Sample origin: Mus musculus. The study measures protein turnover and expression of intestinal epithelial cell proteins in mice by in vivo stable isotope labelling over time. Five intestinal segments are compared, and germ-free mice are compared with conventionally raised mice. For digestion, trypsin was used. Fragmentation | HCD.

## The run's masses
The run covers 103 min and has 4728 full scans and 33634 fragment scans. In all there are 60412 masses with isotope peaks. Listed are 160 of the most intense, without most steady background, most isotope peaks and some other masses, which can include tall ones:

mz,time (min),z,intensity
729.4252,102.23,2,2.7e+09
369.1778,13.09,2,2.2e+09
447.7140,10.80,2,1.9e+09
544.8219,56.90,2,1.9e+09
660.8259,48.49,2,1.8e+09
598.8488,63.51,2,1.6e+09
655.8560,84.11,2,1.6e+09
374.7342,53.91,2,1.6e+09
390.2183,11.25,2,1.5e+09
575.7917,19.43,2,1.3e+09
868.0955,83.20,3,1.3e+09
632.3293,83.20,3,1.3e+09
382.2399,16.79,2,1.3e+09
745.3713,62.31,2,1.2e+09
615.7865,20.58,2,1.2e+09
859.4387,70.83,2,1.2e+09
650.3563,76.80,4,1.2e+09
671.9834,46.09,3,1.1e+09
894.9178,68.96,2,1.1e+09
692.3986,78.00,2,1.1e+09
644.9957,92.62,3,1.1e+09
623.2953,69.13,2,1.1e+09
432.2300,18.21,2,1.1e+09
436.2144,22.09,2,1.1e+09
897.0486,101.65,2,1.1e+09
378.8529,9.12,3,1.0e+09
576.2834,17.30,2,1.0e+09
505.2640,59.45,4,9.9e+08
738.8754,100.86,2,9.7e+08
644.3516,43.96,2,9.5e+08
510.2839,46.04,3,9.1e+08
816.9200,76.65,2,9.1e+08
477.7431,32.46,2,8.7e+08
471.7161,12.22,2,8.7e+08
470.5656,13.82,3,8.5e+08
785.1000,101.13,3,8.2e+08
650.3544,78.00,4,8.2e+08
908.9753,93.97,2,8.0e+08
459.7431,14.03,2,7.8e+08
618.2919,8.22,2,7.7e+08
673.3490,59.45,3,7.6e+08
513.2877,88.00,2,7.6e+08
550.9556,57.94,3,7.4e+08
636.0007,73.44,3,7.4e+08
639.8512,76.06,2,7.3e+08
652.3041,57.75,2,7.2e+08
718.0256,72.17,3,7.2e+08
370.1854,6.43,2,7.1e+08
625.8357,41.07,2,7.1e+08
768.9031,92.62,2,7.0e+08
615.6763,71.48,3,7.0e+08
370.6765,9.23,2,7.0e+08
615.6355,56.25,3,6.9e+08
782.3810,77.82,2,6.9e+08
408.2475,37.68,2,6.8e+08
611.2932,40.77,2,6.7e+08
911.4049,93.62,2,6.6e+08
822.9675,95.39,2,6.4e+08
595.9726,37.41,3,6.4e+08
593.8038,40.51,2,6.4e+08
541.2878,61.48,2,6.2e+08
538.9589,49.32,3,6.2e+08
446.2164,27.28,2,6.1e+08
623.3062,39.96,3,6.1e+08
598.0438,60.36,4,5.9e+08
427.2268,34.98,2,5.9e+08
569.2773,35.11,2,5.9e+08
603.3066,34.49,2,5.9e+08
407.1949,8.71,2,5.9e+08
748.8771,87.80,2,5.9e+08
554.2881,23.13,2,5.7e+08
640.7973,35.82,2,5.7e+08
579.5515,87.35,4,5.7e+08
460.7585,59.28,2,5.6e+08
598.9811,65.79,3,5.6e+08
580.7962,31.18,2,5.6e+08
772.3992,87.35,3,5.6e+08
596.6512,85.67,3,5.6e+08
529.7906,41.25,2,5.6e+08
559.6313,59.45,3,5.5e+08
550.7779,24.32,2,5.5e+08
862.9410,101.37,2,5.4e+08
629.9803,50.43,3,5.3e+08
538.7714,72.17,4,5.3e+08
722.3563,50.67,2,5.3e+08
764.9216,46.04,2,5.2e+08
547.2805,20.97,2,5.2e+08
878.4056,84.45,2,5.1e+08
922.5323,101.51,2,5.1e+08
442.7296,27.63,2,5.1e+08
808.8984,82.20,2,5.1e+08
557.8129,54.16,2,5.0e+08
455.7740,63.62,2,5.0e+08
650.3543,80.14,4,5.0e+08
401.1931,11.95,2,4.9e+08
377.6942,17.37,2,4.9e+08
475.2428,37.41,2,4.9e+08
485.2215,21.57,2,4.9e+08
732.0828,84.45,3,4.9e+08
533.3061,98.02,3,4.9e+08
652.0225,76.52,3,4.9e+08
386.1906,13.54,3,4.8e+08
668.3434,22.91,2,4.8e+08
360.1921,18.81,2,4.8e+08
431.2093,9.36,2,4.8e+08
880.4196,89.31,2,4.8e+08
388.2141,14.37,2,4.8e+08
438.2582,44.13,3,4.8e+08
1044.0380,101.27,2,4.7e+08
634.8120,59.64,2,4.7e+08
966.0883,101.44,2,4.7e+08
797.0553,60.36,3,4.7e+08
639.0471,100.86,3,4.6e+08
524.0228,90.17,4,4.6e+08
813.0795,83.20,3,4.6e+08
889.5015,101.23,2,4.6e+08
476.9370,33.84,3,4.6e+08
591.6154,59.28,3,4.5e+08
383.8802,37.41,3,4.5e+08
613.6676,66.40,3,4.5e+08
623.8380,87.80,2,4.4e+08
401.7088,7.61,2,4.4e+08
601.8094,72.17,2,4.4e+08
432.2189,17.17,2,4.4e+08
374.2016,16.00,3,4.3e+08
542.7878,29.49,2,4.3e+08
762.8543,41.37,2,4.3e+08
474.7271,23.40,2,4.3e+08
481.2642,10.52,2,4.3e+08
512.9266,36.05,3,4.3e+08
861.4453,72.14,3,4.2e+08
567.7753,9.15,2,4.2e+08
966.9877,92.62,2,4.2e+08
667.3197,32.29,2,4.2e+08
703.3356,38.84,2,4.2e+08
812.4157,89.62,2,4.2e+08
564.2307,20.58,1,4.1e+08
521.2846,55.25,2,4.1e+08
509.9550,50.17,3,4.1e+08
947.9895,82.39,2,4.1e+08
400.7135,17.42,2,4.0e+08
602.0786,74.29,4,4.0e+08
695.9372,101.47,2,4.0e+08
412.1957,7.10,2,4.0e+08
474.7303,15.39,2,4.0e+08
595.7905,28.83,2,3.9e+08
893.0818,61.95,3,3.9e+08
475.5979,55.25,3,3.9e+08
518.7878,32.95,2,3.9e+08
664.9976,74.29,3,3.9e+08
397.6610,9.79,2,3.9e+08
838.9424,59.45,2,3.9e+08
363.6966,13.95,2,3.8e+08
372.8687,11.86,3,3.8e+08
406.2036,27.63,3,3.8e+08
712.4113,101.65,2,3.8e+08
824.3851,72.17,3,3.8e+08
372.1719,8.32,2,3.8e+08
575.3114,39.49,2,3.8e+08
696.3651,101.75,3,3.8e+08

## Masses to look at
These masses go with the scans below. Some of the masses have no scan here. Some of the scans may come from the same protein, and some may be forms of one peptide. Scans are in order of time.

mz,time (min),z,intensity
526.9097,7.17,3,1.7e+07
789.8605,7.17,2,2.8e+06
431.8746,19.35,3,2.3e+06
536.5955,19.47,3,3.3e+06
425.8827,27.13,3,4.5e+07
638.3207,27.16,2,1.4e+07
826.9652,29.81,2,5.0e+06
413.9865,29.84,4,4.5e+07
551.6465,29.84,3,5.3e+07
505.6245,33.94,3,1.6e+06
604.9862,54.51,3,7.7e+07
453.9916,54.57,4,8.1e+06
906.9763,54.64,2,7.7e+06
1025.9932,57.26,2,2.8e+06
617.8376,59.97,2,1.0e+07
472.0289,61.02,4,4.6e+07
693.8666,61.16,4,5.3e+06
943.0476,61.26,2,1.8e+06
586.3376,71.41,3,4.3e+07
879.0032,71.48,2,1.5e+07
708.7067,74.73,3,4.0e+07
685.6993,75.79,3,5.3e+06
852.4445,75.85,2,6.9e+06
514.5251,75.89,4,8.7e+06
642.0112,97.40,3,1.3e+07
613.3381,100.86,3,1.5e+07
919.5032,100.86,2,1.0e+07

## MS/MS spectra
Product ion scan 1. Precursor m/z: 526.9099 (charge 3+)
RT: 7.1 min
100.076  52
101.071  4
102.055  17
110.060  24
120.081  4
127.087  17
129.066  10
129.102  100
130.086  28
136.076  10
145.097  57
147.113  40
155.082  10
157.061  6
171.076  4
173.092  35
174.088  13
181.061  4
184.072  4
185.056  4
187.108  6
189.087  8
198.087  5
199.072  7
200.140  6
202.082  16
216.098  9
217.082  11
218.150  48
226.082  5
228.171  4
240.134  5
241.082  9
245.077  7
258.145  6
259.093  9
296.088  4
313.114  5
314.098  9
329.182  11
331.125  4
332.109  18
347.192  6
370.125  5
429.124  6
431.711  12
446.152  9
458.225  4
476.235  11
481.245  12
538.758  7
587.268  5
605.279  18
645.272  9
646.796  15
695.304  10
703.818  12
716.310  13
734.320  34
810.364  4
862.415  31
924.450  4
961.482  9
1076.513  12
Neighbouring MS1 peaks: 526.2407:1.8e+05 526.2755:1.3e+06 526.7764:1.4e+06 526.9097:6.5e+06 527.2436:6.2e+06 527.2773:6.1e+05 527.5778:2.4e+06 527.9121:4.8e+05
Peptide call: ATNSEDVKEEEEAK
Conf.: 99%
Other possibilities: none found
Fragment annotation: E immonium = 102.055 | y1-H2O = 129.102 | y1-NH3 = 130.086 | a2 = 145.097 | y1 = 147.113 | b2-H2O = 155.082 | b2 = 173.092 | internal-NS-CO = 174.088 | internal-NS-H2O = 184.072 | internal-SE-CO = 189.087 | internal-TN-H2O = 198.087 | internal-SE-H2O = 199.072 | y2-H2O = 200.140 | internal-NS = 202.082 | internal-TN = 216.098 | internal-SE = 217.082 | y2 = 218.150 | internal-VK = 228.171 | internal-KE-H2O = 240.134 | internal-EE-H2O = 241.082 | internal-ED = 245.077 | internal-KE = 258.145 | internal-EE = 259.093 | internal-NSE-H2O = 313.114 | internal-SED-H2O = 314.098 | y3-H2O = 329.182 | internal-NSE = 331.125 | internal-SED = 332.109 | y3 = 347.192 | y7++ = 431.711 | internal-NSED = 446.152 | y4-H2O = 458.225 | y4 = 476.235 | y8++ = 481.245 | y9++ = 538.758 | y5-H2O = 587.268 | y5 = 605.279 | y11++ = 646.796 | y12-NH3++ = 695.304 | y12++ = 703.818 | y6-H2O = 716.310 | y6 = 734.320 | y7 = 862.415 | y8 = 961.482 | y9 = 1076.513

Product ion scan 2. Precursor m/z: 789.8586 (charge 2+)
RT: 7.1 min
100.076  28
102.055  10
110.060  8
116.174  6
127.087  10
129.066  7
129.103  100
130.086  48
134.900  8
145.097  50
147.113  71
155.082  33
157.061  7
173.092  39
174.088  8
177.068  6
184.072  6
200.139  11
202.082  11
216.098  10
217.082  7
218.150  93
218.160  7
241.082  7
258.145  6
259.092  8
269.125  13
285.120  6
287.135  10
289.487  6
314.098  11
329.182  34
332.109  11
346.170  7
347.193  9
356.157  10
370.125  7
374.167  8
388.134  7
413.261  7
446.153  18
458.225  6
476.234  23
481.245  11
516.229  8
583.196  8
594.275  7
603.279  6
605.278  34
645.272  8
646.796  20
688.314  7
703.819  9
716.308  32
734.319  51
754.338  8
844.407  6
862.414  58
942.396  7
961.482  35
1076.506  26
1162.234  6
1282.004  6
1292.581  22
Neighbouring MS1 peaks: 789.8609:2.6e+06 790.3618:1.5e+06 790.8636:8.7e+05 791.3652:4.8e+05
The same neutral mass as scan 1, at another charge and at about the same time. Shared peaks include scan 1's y5, y6, y7, y8, y8++, y9, y11++ and y12++.
Peptide call: ATNSEDVKEEEEAK
Conf.: 99%
Other possibilities: none found
Fragment annotation: E immonium = 102.055 | y1-H2O = 129.103 | y1-NH3 = 130.086 | a2 = 145.097 | y1 = 147.113 | b2-H2O = 155.082 | b2 = 173.092 | internal-NS-CO = 174.088 | internal-NS-H2O = 184.072 | y2-H2O = 200.139 | internal-NS = 202.082 | internal-TN = 216.098 | internal-SE = 217.082 | y2 = 218.150 | internal-EE-H2O = 241.082 | internal-KE = 258.145 | internal-EE = 259.092 | b3-H2O = 269.125 | b3 = 287.135 | internal-SED-H2O = 314.098 | y3-H2O = 329.182 | internal-SED = 332.109 | a4 = 346.170 | y3 = 347.193 | b4-H2O = 356.157 | internal-EEE-H2O = 370.125 | b4 = 374.167 | internal-EEE = 388.134 | internal-NSED = 446.153 | y4-H2O = 458.225 | y4 = 476.234 | y8++ = 481.245 | internal-KEEE = 516.229 | y10-H2O++ = 594.275 | y10++ = 603.279 | y5 = 605.278 | y11++ = 646.796 | y12++ = 703.819 | y6-H2O = 716.308 | y6 = 734.319 | y13++ = 754.338 | y7-H2O = 844.407 | y7 = 862.414 | y8 = 961.482 | y9 = 1076.506 | y11 = 1292.581

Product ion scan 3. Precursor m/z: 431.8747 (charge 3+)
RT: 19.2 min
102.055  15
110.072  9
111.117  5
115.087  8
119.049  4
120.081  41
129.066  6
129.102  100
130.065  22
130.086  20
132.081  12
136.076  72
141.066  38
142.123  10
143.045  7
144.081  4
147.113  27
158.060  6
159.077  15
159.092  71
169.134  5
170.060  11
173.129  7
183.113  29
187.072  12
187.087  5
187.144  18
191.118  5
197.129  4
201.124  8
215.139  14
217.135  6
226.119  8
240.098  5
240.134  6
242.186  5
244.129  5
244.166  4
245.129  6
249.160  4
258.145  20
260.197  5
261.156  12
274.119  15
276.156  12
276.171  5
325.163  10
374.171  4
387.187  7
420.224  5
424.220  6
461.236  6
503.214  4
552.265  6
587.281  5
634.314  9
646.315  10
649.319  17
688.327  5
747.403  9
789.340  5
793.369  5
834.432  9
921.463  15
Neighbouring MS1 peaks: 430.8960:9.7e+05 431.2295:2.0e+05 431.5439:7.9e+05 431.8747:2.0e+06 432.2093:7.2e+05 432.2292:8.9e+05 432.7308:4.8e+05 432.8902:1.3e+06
Peptide call: ADWSSLSRDEK
Conf.: 99%
Other possibilities: none found
Fragment annotation: E immonium = 102.055 | y1-H2O = 129.102 | y1-NH3 = 130.086 | y1 = 147.113 | a2 = 159.077 | W immonium = 159.092 | b2 = 187.072 | y3-H2O++ = 187.087 | y2-H2O = 258.145 | y2 = 276.156 | y8++ = 461.236 | y5 = 634.314 | y6 = 747.403 | y7 = 834.432 | y8 = 921.463

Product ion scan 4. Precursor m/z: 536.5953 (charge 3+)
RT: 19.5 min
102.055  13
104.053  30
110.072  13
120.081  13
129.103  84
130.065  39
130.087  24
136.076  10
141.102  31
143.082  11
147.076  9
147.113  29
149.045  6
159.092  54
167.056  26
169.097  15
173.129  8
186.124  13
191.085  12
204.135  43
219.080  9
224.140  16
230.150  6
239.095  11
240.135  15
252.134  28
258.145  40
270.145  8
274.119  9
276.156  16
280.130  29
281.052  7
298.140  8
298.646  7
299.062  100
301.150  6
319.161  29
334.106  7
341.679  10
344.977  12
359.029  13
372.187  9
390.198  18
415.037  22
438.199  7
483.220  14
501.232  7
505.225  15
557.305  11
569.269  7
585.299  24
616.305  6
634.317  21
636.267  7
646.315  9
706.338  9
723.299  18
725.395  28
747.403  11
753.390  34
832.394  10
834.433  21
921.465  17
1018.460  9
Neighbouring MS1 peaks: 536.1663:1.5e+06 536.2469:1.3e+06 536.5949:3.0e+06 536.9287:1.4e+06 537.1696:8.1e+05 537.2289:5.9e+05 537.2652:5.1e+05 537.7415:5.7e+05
Peptide call: (cam)-EKADWSSLSRDEK
Conf.: 35%
Other possibilities: EKAD(cam)WSSLSRDEK - 15%; EK(cam)ADWSSLSRDEK - 15%; anything else - 35%
Fragment annotation (first sequence): E immonium = 102.055 | y1-H2O = 129.103 | y1-NH3 = 130.087 | y1 = 147.113 | W immonium = 159.092 | y2-H2O = 258.145 | y2 = 276.156 | b2-NH3 = 298.140 | b4-H2O = 483.220 | b4 = 501.232 | y5-H2O = 616.305 | y5 = 634.317 | y6 = 747.403 | y7 = 834.433 | y8 = 921.465

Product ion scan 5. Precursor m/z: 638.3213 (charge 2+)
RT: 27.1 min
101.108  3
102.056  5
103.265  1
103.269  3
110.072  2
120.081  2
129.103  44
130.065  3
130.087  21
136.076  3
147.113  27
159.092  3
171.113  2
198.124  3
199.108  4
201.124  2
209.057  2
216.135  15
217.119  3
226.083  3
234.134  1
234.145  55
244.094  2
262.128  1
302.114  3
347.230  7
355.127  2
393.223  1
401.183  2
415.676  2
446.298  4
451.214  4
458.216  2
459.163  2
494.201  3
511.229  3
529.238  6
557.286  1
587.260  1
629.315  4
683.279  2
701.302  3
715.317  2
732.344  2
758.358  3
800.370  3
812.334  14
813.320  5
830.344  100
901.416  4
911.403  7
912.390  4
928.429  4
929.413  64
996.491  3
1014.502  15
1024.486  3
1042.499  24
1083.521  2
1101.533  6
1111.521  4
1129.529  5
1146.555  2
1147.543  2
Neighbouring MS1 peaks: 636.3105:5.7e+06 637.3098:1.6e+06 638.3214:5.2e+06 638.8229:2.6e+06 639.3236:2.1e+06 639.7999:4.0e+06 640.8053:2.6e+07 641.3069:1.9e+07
Peptide call: ENERWDVISK
Conf.: 99%
Other possibilities: none found
Fragment annotation: K immonium = 101.108 | a1 = 102.056 | y1-H2O = 129.103 | y1-NH3 = 130.087 | y1 = 147.113 | W immonium = 159.092 | internal-IS = 201.124 | y2-H2O = 216.135 | y2-NH3 = 217.119 | b2-H2O = 226.083 | y2 = 234.145 | b2 = 244.094 | internal-WD = 302.114 | y3 = 347.230 | b3-H2O = 355.127 | internal-WDV = 401.183 | b6++ = 415.676 | y4 = 446.298 | internal-RWD = 458.216 | b4-H2O = 511.229 | b4 = 529.238 | internal-RWDV = 557.286 | internal-ERWD = 587.260 | parent-H2O++ = 629.315 | b5 = 715.317 | b6-H2O = 812.334 | b6-NH3 = 813.320 | b6 = 830.344 | a7 = 901.416 | b7-H2O = 911.403 | b7-NH3 = 912.390 | b7 = 929.413 | a8 = 1014.502 | b8-H2O = 1024.486 | b8 = 1042.499 | a9 = 1101.533 | b9-H2O = 1111.521 | b9 = 1129.529

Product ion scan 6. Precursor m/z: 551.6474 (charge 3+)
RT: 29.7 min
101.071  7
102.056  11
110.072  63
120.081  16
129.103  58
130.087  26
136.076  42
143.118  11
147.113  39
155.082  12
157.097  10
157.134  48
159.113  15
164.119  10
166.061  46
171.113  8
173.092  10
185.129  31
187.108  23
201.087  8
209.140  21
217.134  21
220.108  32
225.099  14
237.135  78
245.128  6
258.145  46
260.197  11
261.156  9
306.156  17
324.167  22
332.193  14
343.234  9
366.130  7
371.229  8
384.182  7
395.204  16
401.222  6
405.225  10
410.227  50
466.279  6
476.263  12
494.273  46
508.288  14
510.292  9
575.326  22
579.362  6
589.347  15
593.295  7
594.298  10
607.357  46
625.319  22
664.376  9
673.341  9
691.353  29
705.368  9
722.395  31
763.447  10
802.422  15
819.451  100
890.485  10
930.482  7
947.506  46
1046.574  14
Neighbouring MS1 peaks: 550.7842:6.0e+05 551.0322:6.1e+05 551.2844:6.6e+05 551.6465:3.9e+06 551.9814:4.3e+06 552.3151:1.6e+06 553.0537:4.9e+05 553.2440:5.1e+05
Peptide call: VHSVAIVGAPFSRGQK
Conf.: 99%
Other possibilities: none found
Fragment annotation: Q immonium = 101.071 | H immonium = 110.072 | F immonium = 120.081 | y1-H2O = 129.103 | y1-NH3 = 130.087 | internal-VA-CO = 143.118 | y1 = 147.113 | internal-VG = 157.097 | internal-AI-CO = 157.134 | internal-SV-CO = 159.113 | internal-VA = 171.113 | internal-AI = 185.129 | internal-SV = 187.108 | a2 = 209.140 | internal-PF-CO = 217.134 | internal-HS = 225.099 | b2 = 237.135 | internal-PF = 245.128 | y2-NH3 = 258.145 | b3-H2O = 306.156 | b3 = 324.167 | y3 = 332.193 | internal-SVAI = 371.229 | internal-HSVA = 395.204 | y7-H2O++ = 401.222 | b4-H2O = 405.225 | y7++ = 410.227 | a5 = 466.279 | b5-H2O = 476.263 | b5 = 494.273 | y5 = 575.326 | a6 = 579.362 | b6-H2O = 589.347 | b6 = 607.357 | internal-PFSRGQ = 673.341 | y6-NH3 = 705.368 | y6 = 722.395 | b8 = 763.447 | y7-NH3 = 802.422 | y7 = 819.451 | y8 = 890.485 | y9-NH3 = 930.482 | y9 = 947.506 | y10 = 1046.574

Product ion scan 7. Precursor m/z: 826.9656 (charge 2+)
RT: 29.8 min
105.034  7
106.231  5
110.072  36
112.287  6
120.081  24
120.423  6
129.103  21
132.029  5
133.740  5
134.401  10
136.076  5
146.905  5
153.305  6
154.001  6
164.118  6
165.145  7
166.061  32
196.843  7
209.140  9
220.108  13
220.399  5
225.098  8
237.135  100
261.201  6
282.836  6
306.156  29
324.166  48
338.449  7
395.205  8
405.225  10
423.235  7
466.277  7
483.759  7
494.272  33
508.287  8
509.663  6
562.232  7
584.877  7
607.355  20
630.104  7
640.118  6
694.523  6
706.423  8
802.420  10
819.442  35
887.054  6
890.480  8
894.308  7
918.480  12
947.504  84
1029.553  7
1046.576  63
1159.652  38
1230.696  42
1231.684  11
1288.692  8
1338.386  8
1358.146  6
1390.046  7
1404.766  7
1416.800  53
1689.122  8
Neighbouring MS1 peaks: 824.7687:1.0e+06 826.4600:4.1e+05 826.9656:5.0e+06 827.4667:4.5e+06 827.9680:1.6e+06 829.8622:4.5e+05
Same neutral mass as scan 6, at another charge and at about the same time. The peaks in common include scan 6's b2, b3, b5, b6, y7, y8, y9 and y10.
Peptide call: VHSVAIVGAPFSRGQK
Conf.: 99%
Other possibilities: none found
Fragment annotation: H immonium = 110.072 | F immonium = 120.081 | y1-H2O = 129.103 | a2 = 209.140 | internal-HS = 225.098 | b2 = 237.135 | b3-H2O = 306.156 | b3 = 324.166 | internal-HSVA = 395.205 | b4-H2O = 405.225 | b4 = 423.235 | b10++ = 466.277 | b5 = 494.272 | b6 = 607.355 | b7 = 706.423 | y7-NH3 = 802.420 | y7 = 819.442 | y8 = 890.480 | y9 = 947.504 | y10-NH3 = 1029.553 | y10 = 1046.576 | y11 = 1159.652 | y12 = 1230.696 | y14 = 1416.800

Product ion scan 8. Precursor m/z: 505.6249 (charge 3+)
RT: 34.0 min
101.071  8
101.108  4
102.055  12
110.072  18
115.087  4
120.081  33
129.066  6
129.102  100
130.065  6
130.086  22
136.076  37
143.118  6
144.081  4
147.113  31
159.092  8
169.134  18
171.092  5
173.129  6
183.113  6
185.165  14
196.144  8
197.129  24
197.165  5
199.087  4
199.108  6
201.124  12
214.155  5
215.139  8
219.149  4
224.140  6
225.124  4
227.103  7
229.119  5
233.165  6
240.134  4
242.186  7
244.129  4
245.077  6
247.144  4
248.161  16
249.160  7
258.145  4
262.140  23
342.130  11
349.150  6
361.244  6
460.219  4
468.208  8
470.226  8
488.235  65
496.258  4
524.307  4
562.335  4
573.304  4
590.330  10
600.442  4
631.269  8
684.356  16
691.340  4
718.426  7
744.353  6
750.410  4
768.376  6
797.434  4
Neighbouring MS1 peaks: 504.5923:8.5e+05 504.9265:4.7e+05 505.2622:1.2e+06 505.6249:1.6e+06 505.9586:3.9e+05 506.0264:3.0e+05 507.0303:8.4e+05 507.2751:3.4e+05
Peptide call: KYNALKIPVPEDK
Conf.: 99%
Other possibilities: none found
Fragment annotation: a1 = 101.108 | E immonium = 102.055 | y1-H2O = 129.102 | y1-NH3 = 130.086 | Y immonium = 136.076 | y1 = 147.113 | y2-H2O = 244.129 | y2 = 262.140 | internal-PED = 342.130 | internal-YNA = 349.150 | b4-NH3 = 460.219 | y4-H2O = 470.226 | y4 = 488.235 | a5 = 562.335 | b5-NH3 = 573.304 | b5 = 590.330 | y6 = 684.356 | b6 = 718.426 | y7 = 797.434

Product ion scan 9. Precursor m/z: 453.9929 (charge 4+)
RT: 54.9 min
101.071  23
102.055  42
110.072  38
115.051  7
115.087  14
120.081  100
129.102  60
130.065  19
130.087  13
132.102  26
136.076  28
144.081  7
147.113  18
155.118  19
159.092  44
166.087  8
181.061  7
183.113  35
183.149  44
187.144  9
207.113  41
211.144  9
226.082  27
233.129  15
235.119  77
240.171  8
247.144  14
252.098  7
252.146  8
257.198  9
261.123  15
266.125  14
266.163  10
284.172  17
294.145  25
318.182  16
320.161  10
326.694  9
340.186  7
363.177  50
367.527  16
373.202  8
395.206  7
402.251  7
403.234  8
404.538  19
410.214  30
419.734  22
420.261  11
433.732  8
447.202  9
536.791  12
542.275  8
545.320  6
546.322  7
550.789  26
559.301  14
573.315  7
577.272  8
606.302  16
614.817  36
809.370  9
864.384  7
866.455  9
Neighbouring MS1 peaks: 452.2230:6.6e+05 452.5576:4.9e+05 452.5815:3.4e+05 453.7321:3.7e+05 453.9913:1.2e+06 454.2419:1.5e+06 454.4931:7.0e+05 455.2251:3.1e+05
Peptide call: KKYPYWPHQPIENL
Conf.: 90%
Other possibilities: none found
Fragment annotation: Q immonium = 101.071 | E immonium = 102.055 | H immonium = 110.072 | b2++ = 129.102 | y1 = 132.102 | Y immonium = 136.076 | W immonium = 159.092 | b2-NH3 = 240.171 | b2 = 257.198 | internal-PIE = 340.186 | internal-PHQ = 363.177 | b8+++ = 367.527 | b3-H2O = 402.251 | b3-NH3 = 403.234 | b9+++ = 410.214 | b3 = 420.261 | b6++ = 433.732 | internal-PYW = 447.202 | b8-NH3++ = 542.275 | b8++ = 550.789 | internal-PHQPI = 573.315 | b9-NH3++ = 606.302 | b9++ = 614.817 | internal-PYWPHQ = 809.370 | b6 = 866.455

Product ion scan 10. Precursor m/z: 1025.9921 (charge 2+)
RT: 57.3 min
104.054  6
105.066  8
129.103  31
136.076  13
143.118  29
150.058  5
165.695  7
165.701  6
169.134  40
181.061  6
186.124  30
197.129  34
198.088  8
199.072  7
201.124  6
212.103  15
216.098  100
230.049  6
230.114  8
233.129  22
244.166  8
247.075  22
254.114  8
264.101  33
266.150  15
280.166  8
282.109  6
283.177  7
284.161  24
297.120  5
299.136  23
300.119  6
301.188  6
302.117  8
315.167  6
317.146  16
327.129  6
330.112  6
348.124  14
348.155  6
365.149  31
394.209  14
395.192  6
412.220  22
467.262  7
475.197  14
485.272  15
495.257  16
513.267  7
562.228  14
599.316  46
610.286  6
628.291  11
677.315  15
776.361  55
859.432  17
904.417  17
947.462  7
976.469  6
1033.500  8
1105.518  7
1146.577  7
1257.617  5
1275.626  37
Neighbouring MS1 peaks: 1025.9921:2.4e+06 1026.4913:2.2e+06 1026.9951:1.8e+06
Peptide call: GIGKENPYSSLEPVSQTNM
Conf.: 99%
Other possibilities: none found
Fragment annotation: M immonium = 104.054 | Y immonium = 136.076 | a2 = 143.118 | y1 = 150.058 | y2-NH3 = 247.075 | y2 = 264.101 | internal-PVS-H2O = 266.150 | internal-PVS = 284.161 | internal-SQT-H2O = 299.136 | internal-GKE = 315.167 | internal-SQT = 317.146 | y3-NH3 = 348.124 | internal-PYS = 348.155 | y3 = 365.149 | internal-PVSQ = 412.220 | b5-H2O = 467.262 | y4-H2O = 475.197 | b5 = 485.272 | internal-PVSQT = 513.267 | y5-H2O = 562.228 | b6 = 599.316 | internal-PYSSLE = 677.315 | y7 = 776.361 | b8 = 859.432 | b10 = 1033.500 | y10 = 1105.518 | b11 = 1146.577 | b12-H2O = 1257.617 | b12 = 1275.626

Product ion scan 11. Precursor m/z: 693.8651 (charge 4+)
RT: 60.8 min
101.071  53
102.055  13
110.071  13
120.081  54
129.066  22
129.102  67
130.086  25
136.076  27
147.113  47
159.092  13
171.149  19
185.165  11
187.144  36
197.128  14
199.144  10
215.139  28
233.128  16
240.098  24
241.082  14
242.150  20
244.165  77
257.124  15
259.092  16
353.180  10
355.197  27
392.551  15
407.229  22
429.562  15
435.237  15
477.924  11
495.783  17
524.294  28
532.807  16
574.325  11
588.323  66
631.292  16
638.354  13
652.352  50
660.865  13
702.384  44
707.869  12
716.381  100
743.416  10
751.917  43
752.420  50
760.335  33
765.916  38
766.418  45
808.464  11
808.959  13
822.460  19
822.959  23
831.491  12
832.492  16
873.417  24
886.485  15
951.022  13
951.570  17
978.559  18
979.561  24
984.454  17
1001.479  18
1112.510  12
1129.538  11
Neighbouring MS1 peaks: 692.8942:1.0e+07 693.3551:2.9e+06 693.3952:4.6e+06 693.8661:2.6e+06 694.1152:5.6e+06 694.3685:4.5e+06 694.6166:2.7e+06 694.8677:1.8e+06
Peptide call: QRHERLVAGQQQVLQQLEEEEPK
Conf.: 99%
Other possibilities: none found
Fragment annotation: a1 = 101.071 | E immonium = 102.055 | H immonium = 110.071 | internal-AG = 129.066 | y1-H2O = 129.102 | y1-NH3 = 130.086 | y1 = 147.113 | internal-EE-H2O = 241.082 | internal-LQ = 242.150 | y2 = 244.165 | internal-QQ = 257.124 | internal-EE = 259.092 | y3-H2O = 355.197 | b10+++ = 392.551 | b11+++ = 435.237 | b12+++ = 477.924 | b8++ = 495.783 | b9++ = 524.294 | b10++ = 588.323 | y5 = 631.292 | b11++ = 652.352 | b12-NH3++ = 707.869 | b12++ = 716.381 | y6 = 760.335 | b13++ = 765.916 | b13++ 13C = 766.418 | b14++ = 822.460 | b14++ 13C = 822.959 | y7 = 873.417 | b15++ = 886.485 | y8-NH3 = 984.454 | y8 = 1001.479 | y9-NH3 = 1112.510 | y9 = 1129.538

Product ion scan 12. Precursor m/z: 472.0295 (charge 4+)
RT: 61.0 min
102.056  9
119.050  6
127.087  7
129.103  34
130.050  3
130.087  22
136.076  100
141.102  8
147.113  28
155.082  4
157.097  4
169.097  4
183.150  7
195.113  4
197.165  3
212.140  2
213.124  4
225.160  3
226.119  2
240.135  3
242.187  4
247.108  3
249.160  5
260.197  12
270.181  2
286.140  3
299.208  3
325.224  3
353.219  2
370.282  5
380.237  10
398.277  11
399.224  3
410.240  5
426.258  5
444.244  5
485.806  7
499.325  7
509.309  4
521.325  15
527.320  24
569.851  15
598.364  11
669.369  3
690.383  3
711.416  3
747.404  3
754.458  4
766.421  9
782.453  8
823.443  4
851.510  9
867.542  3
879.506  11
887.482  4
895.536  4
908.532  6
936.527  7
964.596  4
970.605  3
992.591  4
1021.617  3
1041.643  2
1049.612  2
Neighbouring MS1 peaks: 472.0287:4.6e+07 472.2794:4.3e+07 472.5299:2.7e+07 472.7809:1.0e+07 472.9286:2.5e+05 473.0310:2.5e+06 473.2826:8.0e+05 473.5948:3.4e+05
Peptide call: KLGVEYGPAAIREAGLLK
Conf.: 99%
Other possibilities: none found
Fragment annotation: E immonium = 102.056 | internal-GP-CO = 127.087 | y1-H2O = 129.103 | y1-NH3 = 130.087 | Y immonium = 136.076 | b3-H2O++ = 141.102 | y1 = 147.113 | internal-GP = 155.082 | internal-GV = 157.097 | internal-PA = 169.097 | b2-NH3 = 225.160 | internal-GPA = 226.119 | internal-PAA = 240.135 | b2 = 242.187 | y2 = 260.197 | internal-LGV = 270.181 | internal-GVE = 286.140 | b3 = 299.208 | internal-PAAI = 353.219 | a4 = 370.282 | y11+++ = 380.237 | b4 = 398.277 | internal-LGVE = 399.224 | y9++ = 485.806 | a5 = 499.325 | b5-H2O = 509.309 | y10++ = 521.325 | b5 = 527.320 | y11++ = 569.851 | y12++ = 598.364 | b6 = 690.383 | b7 = 747.404 | y9 = 970.605 | y10 = 1041.643

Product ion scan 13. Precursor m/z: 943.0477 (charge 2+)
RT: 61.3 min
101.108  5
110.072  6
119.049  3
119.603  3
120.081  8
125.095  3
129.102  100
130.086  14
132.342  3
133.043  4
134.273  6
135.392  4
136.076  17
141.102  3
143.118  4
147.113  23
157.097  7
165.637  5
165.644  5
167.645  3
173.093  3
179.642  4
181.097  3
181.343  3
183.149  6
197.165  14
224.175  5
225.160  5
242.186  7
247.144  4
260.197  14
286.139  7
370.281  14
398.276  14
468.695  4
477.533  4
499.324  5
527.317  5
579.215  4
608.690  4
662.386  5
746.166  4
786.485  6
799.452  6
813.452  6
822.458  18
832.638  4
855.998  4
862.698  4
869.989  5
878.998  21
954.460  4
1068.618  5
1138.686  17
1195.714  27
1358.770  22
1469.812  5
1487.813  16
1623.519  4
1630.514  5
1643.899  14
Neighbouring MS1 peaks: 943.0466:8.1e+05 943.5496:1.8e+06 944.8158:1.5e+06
Same neutral mass as scan 12, in a different charge state and at about the same time. The peaks in common include that scan's b2, b4, b5, y1 and y2.
Peptide call: KLGVEYGPAAIREAGLLK
Conf.: 99%
Other possibilities: none found
Fragment annotation: a1 = 101.108 | y1-H2O = 129.102 | y1-NH3 = 130.086 | Y immonium = 136.076 | y1 = 147.113 | internal-GV = 157.097 | b2-H2O = 224.175 | b2-NH3 = 225.160 | b2 = 242.186 | y2 = 260.197 | internal-GVE = 286.139 | a4 = 370.281 | b4 = 398.276 | a5 = 499.324 | b5 = 527.317 | y7 = 786.485 | b16++ = 813.452 | y16++ = 822.458 | b17++ = 869.989 | y17++ = 878.998 | y11 = 1138.686 | y12 = 1195.714 | y13 = 1358.770 | y14-H2O = 1469.812 | y14 = 1487.813 | y16 = 1643.899

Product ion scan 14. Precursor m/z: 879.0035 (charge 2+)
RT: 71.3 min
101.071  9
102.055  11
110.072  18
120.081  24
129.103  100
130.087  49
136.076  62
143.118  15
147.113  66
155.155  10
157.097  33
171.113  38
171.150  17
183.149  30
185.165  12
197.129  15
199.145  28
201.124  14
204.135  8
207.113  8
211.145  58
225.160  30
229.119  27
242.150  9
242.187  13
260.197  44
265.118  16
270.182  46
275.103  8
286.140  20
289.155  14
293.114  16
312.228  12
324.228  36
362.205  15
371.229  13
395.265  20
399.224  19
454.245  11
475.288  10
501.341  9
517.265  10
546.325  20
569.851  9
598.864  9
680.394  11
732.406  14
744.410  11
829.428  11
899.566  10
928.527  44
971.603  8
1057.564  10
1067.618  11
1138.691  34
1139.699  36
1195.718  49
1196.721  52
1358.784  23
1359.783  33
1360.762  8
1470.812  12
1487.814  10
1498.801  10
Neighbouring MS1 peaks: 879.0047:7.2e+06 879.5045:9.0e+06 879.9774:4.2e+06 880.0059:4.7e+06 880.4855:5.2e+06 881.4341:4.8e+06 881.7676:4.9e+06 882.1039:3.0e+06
Relative to scan 13, this peptide measures about 128.09 Da lighter. The peaks in common include that scan's y1, y2, y11, y12, y13 and y14. Shifted by that mass: that scan's b4 to 270.182 (b3 here), b5 to 399.224 (b4 here).
Peptide call: LGVEYGPAAIREAGLLK
Conf.: 99%
Other possibilities: none found
Fragment annotation: E immonium = 102.055 | y1-H2O = 129.103 | y1-NH3 = 130.087 | Y immonium = 136.076 | a2 = 143.118 | y1 = 147.113 | b2 = 171.113 | internal-AGL = 242.150 | a3 = 242.187 | y2 = 260.197 | b3 = 270.182 | internal-GVE = 286.140 | a4 = 371.229 | b4 = 399.224 | y5 = 501.341 | y11++ = 569.851 | y14++ = 744.410 | y8 = 899.566 | y11 = 1138.691 | y11 13C = 1139.699 | y12 = 1195.718 | y12 13C = 1196.721 | y13 = 1358.784 | y13 13C = 1359.783 | y14 = 1487.814

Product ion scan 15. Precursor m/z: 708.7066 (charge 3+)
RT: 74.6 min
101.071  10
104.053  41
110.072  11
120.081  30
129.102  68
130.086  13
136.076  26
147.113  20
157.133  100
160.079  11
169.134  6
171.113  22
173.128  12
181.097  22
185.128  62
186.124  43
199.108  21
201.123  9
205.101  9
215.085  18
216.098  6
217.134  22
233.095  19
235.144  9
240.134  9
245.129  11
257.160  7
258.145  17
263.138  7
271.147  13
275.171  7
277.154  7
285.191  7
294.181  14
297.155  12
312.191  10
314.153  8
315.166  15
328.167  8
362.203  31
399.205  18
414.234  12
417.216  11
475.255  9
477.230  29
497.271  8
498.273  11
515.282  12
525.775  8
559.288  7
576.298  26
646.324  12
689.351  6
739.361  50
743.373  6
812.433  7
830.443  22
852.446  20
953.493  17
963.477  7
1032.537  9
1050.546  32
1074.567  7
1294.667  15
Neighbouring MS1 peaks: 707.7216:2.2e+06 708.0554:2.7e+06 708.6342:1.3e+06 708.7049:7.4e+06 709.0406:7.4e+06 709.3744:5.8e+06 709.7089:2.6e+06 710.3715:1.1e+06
Peptide call: ALMTVGKEPFPTIYVDSQK
Conf.: 99%
Other possibilities: none found
Fragment annotation: Q immonium = 101.071 | M immonium = 104.053 | F immonium = 120.081 | y1-H2O = 129.102 | y1-NH3 = 130.086 | Y immonium = 136.076 | y1 = 147.113 | a2 = 157.133 | internal-PT-CO = 171.113 | internal-TV-CO = 173.128 | internal-PT-H2O = 181.097 | b2 = 185.128 | internal-GK = 186.124 | internal-PT = 199.108 | internal-TV = 201.123 | internal-MT-CO = 205.101 | internal-MT-H2O = 215.085 | internal-SQ = 216.098 | internal-PF-CO = 217.134 | internal-MT = 233.095 | internal-YV-CO = 235.144 | internal-PF = 245.129 | y2-H2O = 257.160 | y2-NH3 = 258.145 | internal-YV = 263.138 | y2 = 275.171 | internal-IY = 277.154 | internal-VGK = 285.191 | internal-PTI-H2O = 294.181 | internal-GKE-H2O = 297.155 | internal-PTI = 312.191 | internal-GKE = 315.166 | y3 = 362.203 | b4-H2O = 399.205 | internal-VGKE = 414.234 | b4 = 417.216 | internal-PTIY = 475.255 | y4 = 477.230 | b5-H2O = 498.273 | y9++ = 525.775 | y5 = 576.298 | internal-PTIYVD = 689.351 | y6 = 739.361 | b8-H2O = 812.433 | b8 = 830.443 | y7 = 852.446 | y8 = 953.493 | y9-H2O = 1032.537 | y9 = 1050.546 | b10 = 1074.567 | y11 = 1294.667

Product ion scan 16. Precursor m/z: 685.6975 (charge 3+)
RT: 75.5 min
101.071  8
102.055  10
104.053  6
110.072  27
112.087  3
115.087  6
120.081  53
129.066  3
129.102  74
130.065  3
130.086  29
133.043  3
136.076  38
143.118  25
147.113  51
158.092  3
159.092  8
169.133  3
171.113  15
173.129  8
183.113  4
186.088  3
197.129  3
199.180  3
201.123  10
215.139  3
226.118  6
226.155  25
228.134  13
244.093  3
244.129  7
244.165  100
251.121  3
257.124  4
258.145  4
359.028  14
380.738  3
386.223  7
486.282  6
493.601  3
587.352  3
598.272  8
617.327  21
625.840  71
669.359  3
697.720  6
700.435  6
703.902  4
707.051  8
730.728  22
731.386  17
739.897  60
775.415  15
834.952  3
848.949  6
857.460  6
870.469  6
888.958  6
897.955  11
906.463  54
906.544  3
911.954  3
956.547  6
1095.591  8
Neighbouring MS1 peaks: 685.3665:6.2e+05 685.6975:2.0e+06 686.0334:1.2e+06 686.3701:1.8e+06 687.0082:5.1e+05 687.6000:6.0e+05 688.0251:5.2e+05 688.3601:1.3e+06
Peptide call: RQRPIHLSFDIDAFDPK
Conf.: 90%
Other possibilities: none found
Fragment annotation: Q immonium = 101.071 | H immonium = 110.072 | R-NH3 immonium = 112.087 | F immonium = 120.081 | y1-H2O = 129.102 | y1-NH3 = 130.086 | y1 = 147.113 | internal-LS-CO = 173.129 | internal-LS-H2O = 183.113 | internal-LS = 201.123 | y2-H2O = 226.155 | y2 = 244.165 | b6-NH3++ = 386.223 | b8-NH3++ = 486.282 | b10-NH3++ = 617.327 | b10++ = 625.840 | b12-NH3++ = 731.386 | b12++ = 739.897 | b13++ = 775.415 | b14++ = 848.949 | b15-NH3++ = 897.955 | b15++ = 906.463

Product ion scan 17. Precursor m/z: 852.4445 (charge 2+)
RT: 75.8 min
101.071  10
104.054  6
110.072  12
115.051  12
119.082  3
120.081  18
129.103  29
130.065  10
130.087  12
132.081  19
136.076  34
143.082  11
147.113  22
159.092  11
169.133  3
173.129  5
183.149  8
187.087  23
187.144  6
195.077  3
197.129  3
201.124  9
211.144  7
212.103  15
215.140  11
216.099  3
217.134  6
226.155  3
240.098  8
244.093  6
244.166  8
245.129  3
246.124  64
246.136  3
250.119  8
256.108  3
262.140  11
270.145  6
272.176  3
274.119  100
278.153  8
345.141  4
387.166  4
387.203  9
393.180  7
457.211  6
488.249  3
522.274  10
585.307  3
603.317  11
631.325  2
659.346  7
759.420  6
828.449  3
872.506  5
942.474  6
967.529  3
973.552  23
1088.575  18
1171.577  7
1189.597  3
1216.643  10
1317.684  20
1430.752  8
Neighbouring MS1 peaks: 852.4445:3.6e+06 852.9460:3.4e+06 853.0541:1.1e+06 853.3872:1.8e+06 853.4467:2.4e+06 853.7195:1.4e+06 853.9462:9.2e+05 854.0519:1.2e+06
Peptide call: SWLTQDTLRPLMDK
Conf.: 99%
Other possibilities: none found
Fragment annotation: Q immonium = 101.071 | M immonium = 104.054 | y1-H2O = 129.103 | y1-NH3 = 130.087 | y1 = 147.113 | W immonium = 159.092 | internal-PL-CO = 183.149 | internal-LT-CO = 187.144 | internal-LT-H2O = 197.129 | internal-PL = 211.144 | internal-LT = 215.140 | internal-QD-CO = 216.099 | internal-QD = 244.093 | a2 = 246.124 | b2-H2O = 256.108 | y2 = 262.140 | b2 = 274.119 | internal-TQD = 345.141 | b3 = 387.203 | y3 = 393.180 | internal-PLMD = 457.211 | b4 = 488.249 | y5-H2O = 585.307 | y5 = 603.317 | y11++ = 659.346 | y6 = 759.420 | y7 = 872.506 | y8 = 973.552 | y9 = 1088.575 | y10 = 1216.643 | y11 = 1317.684

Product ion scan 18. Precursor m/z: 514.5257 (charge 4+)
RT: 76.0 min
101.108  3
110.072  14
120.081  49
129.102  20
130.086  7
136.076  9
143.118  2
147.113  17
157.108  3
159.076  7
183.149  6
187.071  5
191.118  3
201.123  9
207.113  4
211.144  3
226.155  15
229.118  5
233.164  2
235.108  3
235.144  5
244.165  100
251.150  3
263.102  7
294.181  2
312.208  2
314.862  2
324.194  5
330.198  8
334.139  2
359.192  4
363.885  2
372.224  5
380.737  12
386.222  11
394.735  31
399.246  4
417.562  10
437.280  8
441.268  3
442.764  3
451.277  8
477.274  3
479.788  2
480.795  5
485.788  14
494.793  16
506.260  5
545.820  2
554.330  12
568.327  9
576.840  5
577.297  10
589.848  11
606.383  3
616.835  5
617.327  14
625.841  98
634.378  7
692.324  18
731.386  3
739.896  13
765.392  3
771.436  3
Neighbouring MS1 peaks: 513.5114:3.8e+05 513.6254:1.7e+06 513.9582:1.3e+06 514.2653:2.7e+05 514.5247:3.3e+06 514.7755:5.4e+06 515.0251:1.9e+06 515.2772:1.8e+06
Same neutral mass as scan 16, in a different charge state. Shared peaks include that scan's b10++, b12++, y1 and y2.
Peptide call: RQRPIHLSFDIDAFDPK
Conf.: 99%
Other possibilities: none found
Fragment annotation: K immonium = 101.108 | H immonium = 110.072 | F immonium = 120.081 | y1-H2O = 129.102 | y1-NH3 = 130.086 | y1 = 147.113 | internal-DA-CO = 159.076 | internal-PI-CO = 183.149 | internal-DA = 187.071 | internal-LS = 201.123 | internal-SF-CO = 207.113 | internal-PI = 211.144 | y2-H2O = 226.155 | internal-DI = 229.118 | internal-SF = 235.108 | y2 = 244.165 | internal-IH = 251.150 | internal-FD = 263.102 | b8+++ = 330.198 | internal-DAF = 334.139 | y3 = 359.192 | b6-NH3++ = 386.222 | b6++ = 394.735 | b10+++ = 417.562 | b3 = 441.268 | b7-NH3++ = 442.764 | b7++ = 451.277 | b8-H2O++ = 485.788 | b8++ = 494.793 | y4 = 506.260 | b9++ = 568.327 | y5 = 577.297 | b10-H2O++ = 616.835 | b10-NH3++ = 617.327 | b10++ = 625.841 | b5-NH3 = 634.378 | y6 = 692.324 | b12-NH3++ = 731.386 | b12++ = 739.896 | b6-NH3 = 771.436

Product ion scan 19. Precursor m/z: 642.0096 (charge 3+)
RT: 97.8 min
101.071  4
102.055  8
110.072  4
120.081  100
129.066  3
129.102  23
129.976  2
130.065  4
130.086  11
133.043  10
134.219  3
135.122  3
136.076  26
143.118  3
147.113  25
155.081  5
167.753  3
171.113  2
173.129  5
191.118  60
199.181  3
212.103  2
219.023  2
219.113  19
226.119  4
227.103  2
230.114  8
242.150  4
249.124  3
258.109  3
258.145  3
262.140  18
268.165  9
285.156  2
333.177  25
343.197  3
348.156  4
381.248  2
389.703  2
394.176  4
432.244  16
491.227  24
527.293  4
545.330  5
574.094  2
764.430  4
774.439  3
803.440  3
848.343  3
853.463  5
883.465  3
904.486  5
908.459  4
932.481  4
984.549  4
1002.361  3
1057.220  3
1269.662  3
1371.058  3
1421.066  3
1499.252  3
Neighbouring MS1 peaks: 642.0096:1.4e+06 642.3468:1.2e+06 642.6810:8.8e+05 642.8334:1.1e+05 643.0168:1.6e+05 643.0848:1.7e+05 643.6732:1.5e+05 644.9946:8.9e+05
Peptide call: AFEQLRYLETQLVADK
Conf.: 99%
Other possibilities: none found
Fragment annotation: Q immonium = 101.071 | E immonium = 102.055 | F immonium = 120.081 | y1-H2O = 129.102 | y1-NH3 = 130.086 | Y immonium = 136.076 | internal-VA-CO = 143.118 | y1 = 147.113 | internal-VA = 171.113 | a2 = 191.118 | internal-TQ-H2O = 212.103 | b2 = 219.113 | internal-TQ = 230.114 | internal-QL = 242.150 | internal-EQ = 258.109 | y2 = 262.140 | y3 = 333.177 | internal-TQL = 343.197 | b3 = 348.156 | y4 = 432.244 | internal-EQLR = 527.293 | y5 = 545.330 | y7 = 774.439 | y14++ = 853.463 | b7 = 908.459

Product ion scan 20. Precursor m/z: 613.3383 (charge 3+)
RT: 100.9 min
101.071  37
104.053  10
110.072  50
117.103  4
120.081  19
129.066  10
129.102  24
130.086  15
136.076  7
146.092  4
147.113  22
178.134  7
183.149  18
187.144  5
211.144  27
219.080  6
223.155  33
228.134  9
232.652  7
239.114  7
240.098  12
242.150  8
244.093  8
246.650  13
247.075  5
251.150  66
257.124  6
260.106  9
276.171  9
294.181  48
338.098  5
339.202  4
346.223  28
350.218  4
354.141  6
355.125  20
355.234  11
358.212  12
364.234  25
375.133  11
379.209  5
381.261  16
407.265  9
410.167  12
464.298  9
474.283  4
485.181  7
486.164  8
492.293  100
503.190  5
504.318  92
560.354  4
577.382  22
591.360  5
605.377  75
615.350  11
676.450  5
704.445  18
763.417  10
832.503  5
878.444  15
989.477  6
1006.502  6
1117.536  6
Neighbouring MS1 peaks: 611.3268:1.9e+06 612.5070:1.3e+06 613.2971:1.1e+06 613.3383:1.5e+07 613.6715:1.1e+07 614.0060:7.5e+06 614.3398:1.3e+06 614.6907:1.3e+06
Peptide call: HLLQIVQQDMQPLFK
Conf.: 99%
Other possibilities: none found
Fragment annotation: Q immonium = 101.071 | M immonium = 104.053 | H immonium = 110.072 | F immonium = 120.081 | y1-H2O = 129.102 | y1-NH3 = 130.086 | y1 = 147.113 | internal-PL-CO = 183.149 | internal-PL = 211.144 | internal-DM-CO = 219.080 | a2 = 223.155 | internal-VQ = 228.134 | internal-LQ = 242.150 | internal-QD = 244.093 | b4++ = 246.650 | internal-DM = 247.075 | b2 = 251.150 | internal-QQ = 257.124 | internal-MQ = 260.106 | y2-H2O = 276.171 | y2 = 294.181 | internal-QPL = 339.202 | b3-H2O = 346.223 | internal-LLQ = 355.234 | internal-PLF = 358.212 | b3 = 364.234 | internal-QDM = 375.133 | y3 = 407.265 | a4 = 464.298 | b4-H2O = 474.283 | b4 = 492.293 | internal-QQDM = 503.190 | y4 = 504.318 | a5 = 577.382 | b5 = 605.377 | y5-NH3 = 615.350 | a6 = 676.450 | b6 = 704.445 | y6 = 763.417 | b7 = 832.503 | y7 = 878.444 | y8-NH3 = 989.477 | y8 = 1006.502 | y9-NH3 = 1117.536

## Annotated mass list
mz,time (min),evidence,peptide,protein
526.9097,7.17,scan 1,ATNSEDVKEEEEAK,Plcb3
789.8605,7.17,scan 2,ATNSEDVKEEEEAK,Plcb3
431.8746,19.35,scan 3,ADWSSLSRDEK,Cox4i1
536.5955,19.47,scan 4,(cam)-EKADWSSLSRDEK (only a guess),"Cox4i1, if the peptide is right"
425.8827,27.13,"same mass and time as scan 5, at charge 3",ENERWDVISK,Nars1
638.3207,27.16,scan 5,ENERWDVISK,Nars1
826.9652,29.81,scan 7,VHSVAIVGAPFSRGQK,Arg2
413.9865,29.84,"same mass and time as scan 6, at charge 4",VHSVAIVGAPFSRGQK,Arg2
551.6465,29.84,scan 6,VHSVAIVGAPFSRGQK,Arg2
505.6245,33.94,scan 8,KYNALKIPVPEDK,Atp5pd
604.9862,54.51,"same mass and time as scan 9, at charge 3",KKYPYWPHQPIENL,Atp5pd
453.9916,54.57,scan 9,KKYPYWPHQPIENL,Atp5pd
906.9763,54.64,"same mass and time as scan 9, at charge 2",KKYPYWPHQPIENL,Atp5pd
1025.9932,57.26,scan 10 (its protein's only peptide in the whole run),GIGKENPYSSLEPVSQTNM,Slc15a1 (rests on one peptide)
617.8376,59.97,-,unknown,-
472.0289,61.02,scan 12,KLGVEYGPAAIREAGLLK,Arg2
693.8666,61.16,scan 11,QRHERLVAGQQQVLQQLEEEEPK,Plcb3
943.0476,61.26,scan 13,KLGVEYGPAAIREAGLLK,Arg2
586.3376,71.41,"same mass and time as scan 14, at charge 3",LGVEYGPAAIREAGLLK,Arg2
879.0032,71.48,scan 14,LGVEYGPAAIREAGLLK,Arg2
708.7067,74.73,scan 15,ALMTVGKEPFPTIYVDSQK,Nars1
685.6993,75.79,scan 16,RQRPIHLSFDIDAFDPK,Arg2
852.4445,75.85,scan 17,SWLTQDTLRPLMDK,Exoc3l4
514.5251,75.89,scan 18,RQRPIHLSFDIDAFDPK,Arg2
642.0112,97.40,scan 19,AFEQLRYLETQLVADK,Exoc3l4
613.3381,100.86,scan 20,HLLQIVQQDMQPLFK,Exoc3l4
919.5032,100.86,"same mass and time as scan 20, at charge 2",HLLQIVQQDMQPLFK,Exoc3l4

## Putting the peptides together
- Scans 1, 2 and 11: 2 peptides of 1-phosphatidylinositol 4,5-bisphosphate phosphodiesterase beta-3 (Plcb3, P51432). These scans cover residues 1016-1029 and 1145-1167 of its 1234 residues.
- Scans 5 and 15: 2 peptides of Asparagine--tRNA ligase, cytoplasmic (Nars1, Q8BP47). These scans cover residues 43-71 of its 559 residues.
- Scans 6, 7, 12, 13, 14, 16 and 18: 4 peptides of Arginase-2, mitochondrial (Arg2, O08691). These scans cover residues 23-56 and 242-258 of its 354 residues.
- Scans 8 and 9: 2 peptides of ATP synthase peripheral stalk subunit d, mitochondrial (Atp5pd, Q9DCX2). These scans cover residues 73-85 and 148-161 of its 161 residues.
- Scans 17, 19 and 20: 3 peptides of Exocyst complex component 3-like protein 4 (Exoc3l4, Q6DIA2). These scans cover residues 150-165, 519-533 and 539-552 of its 721 residues.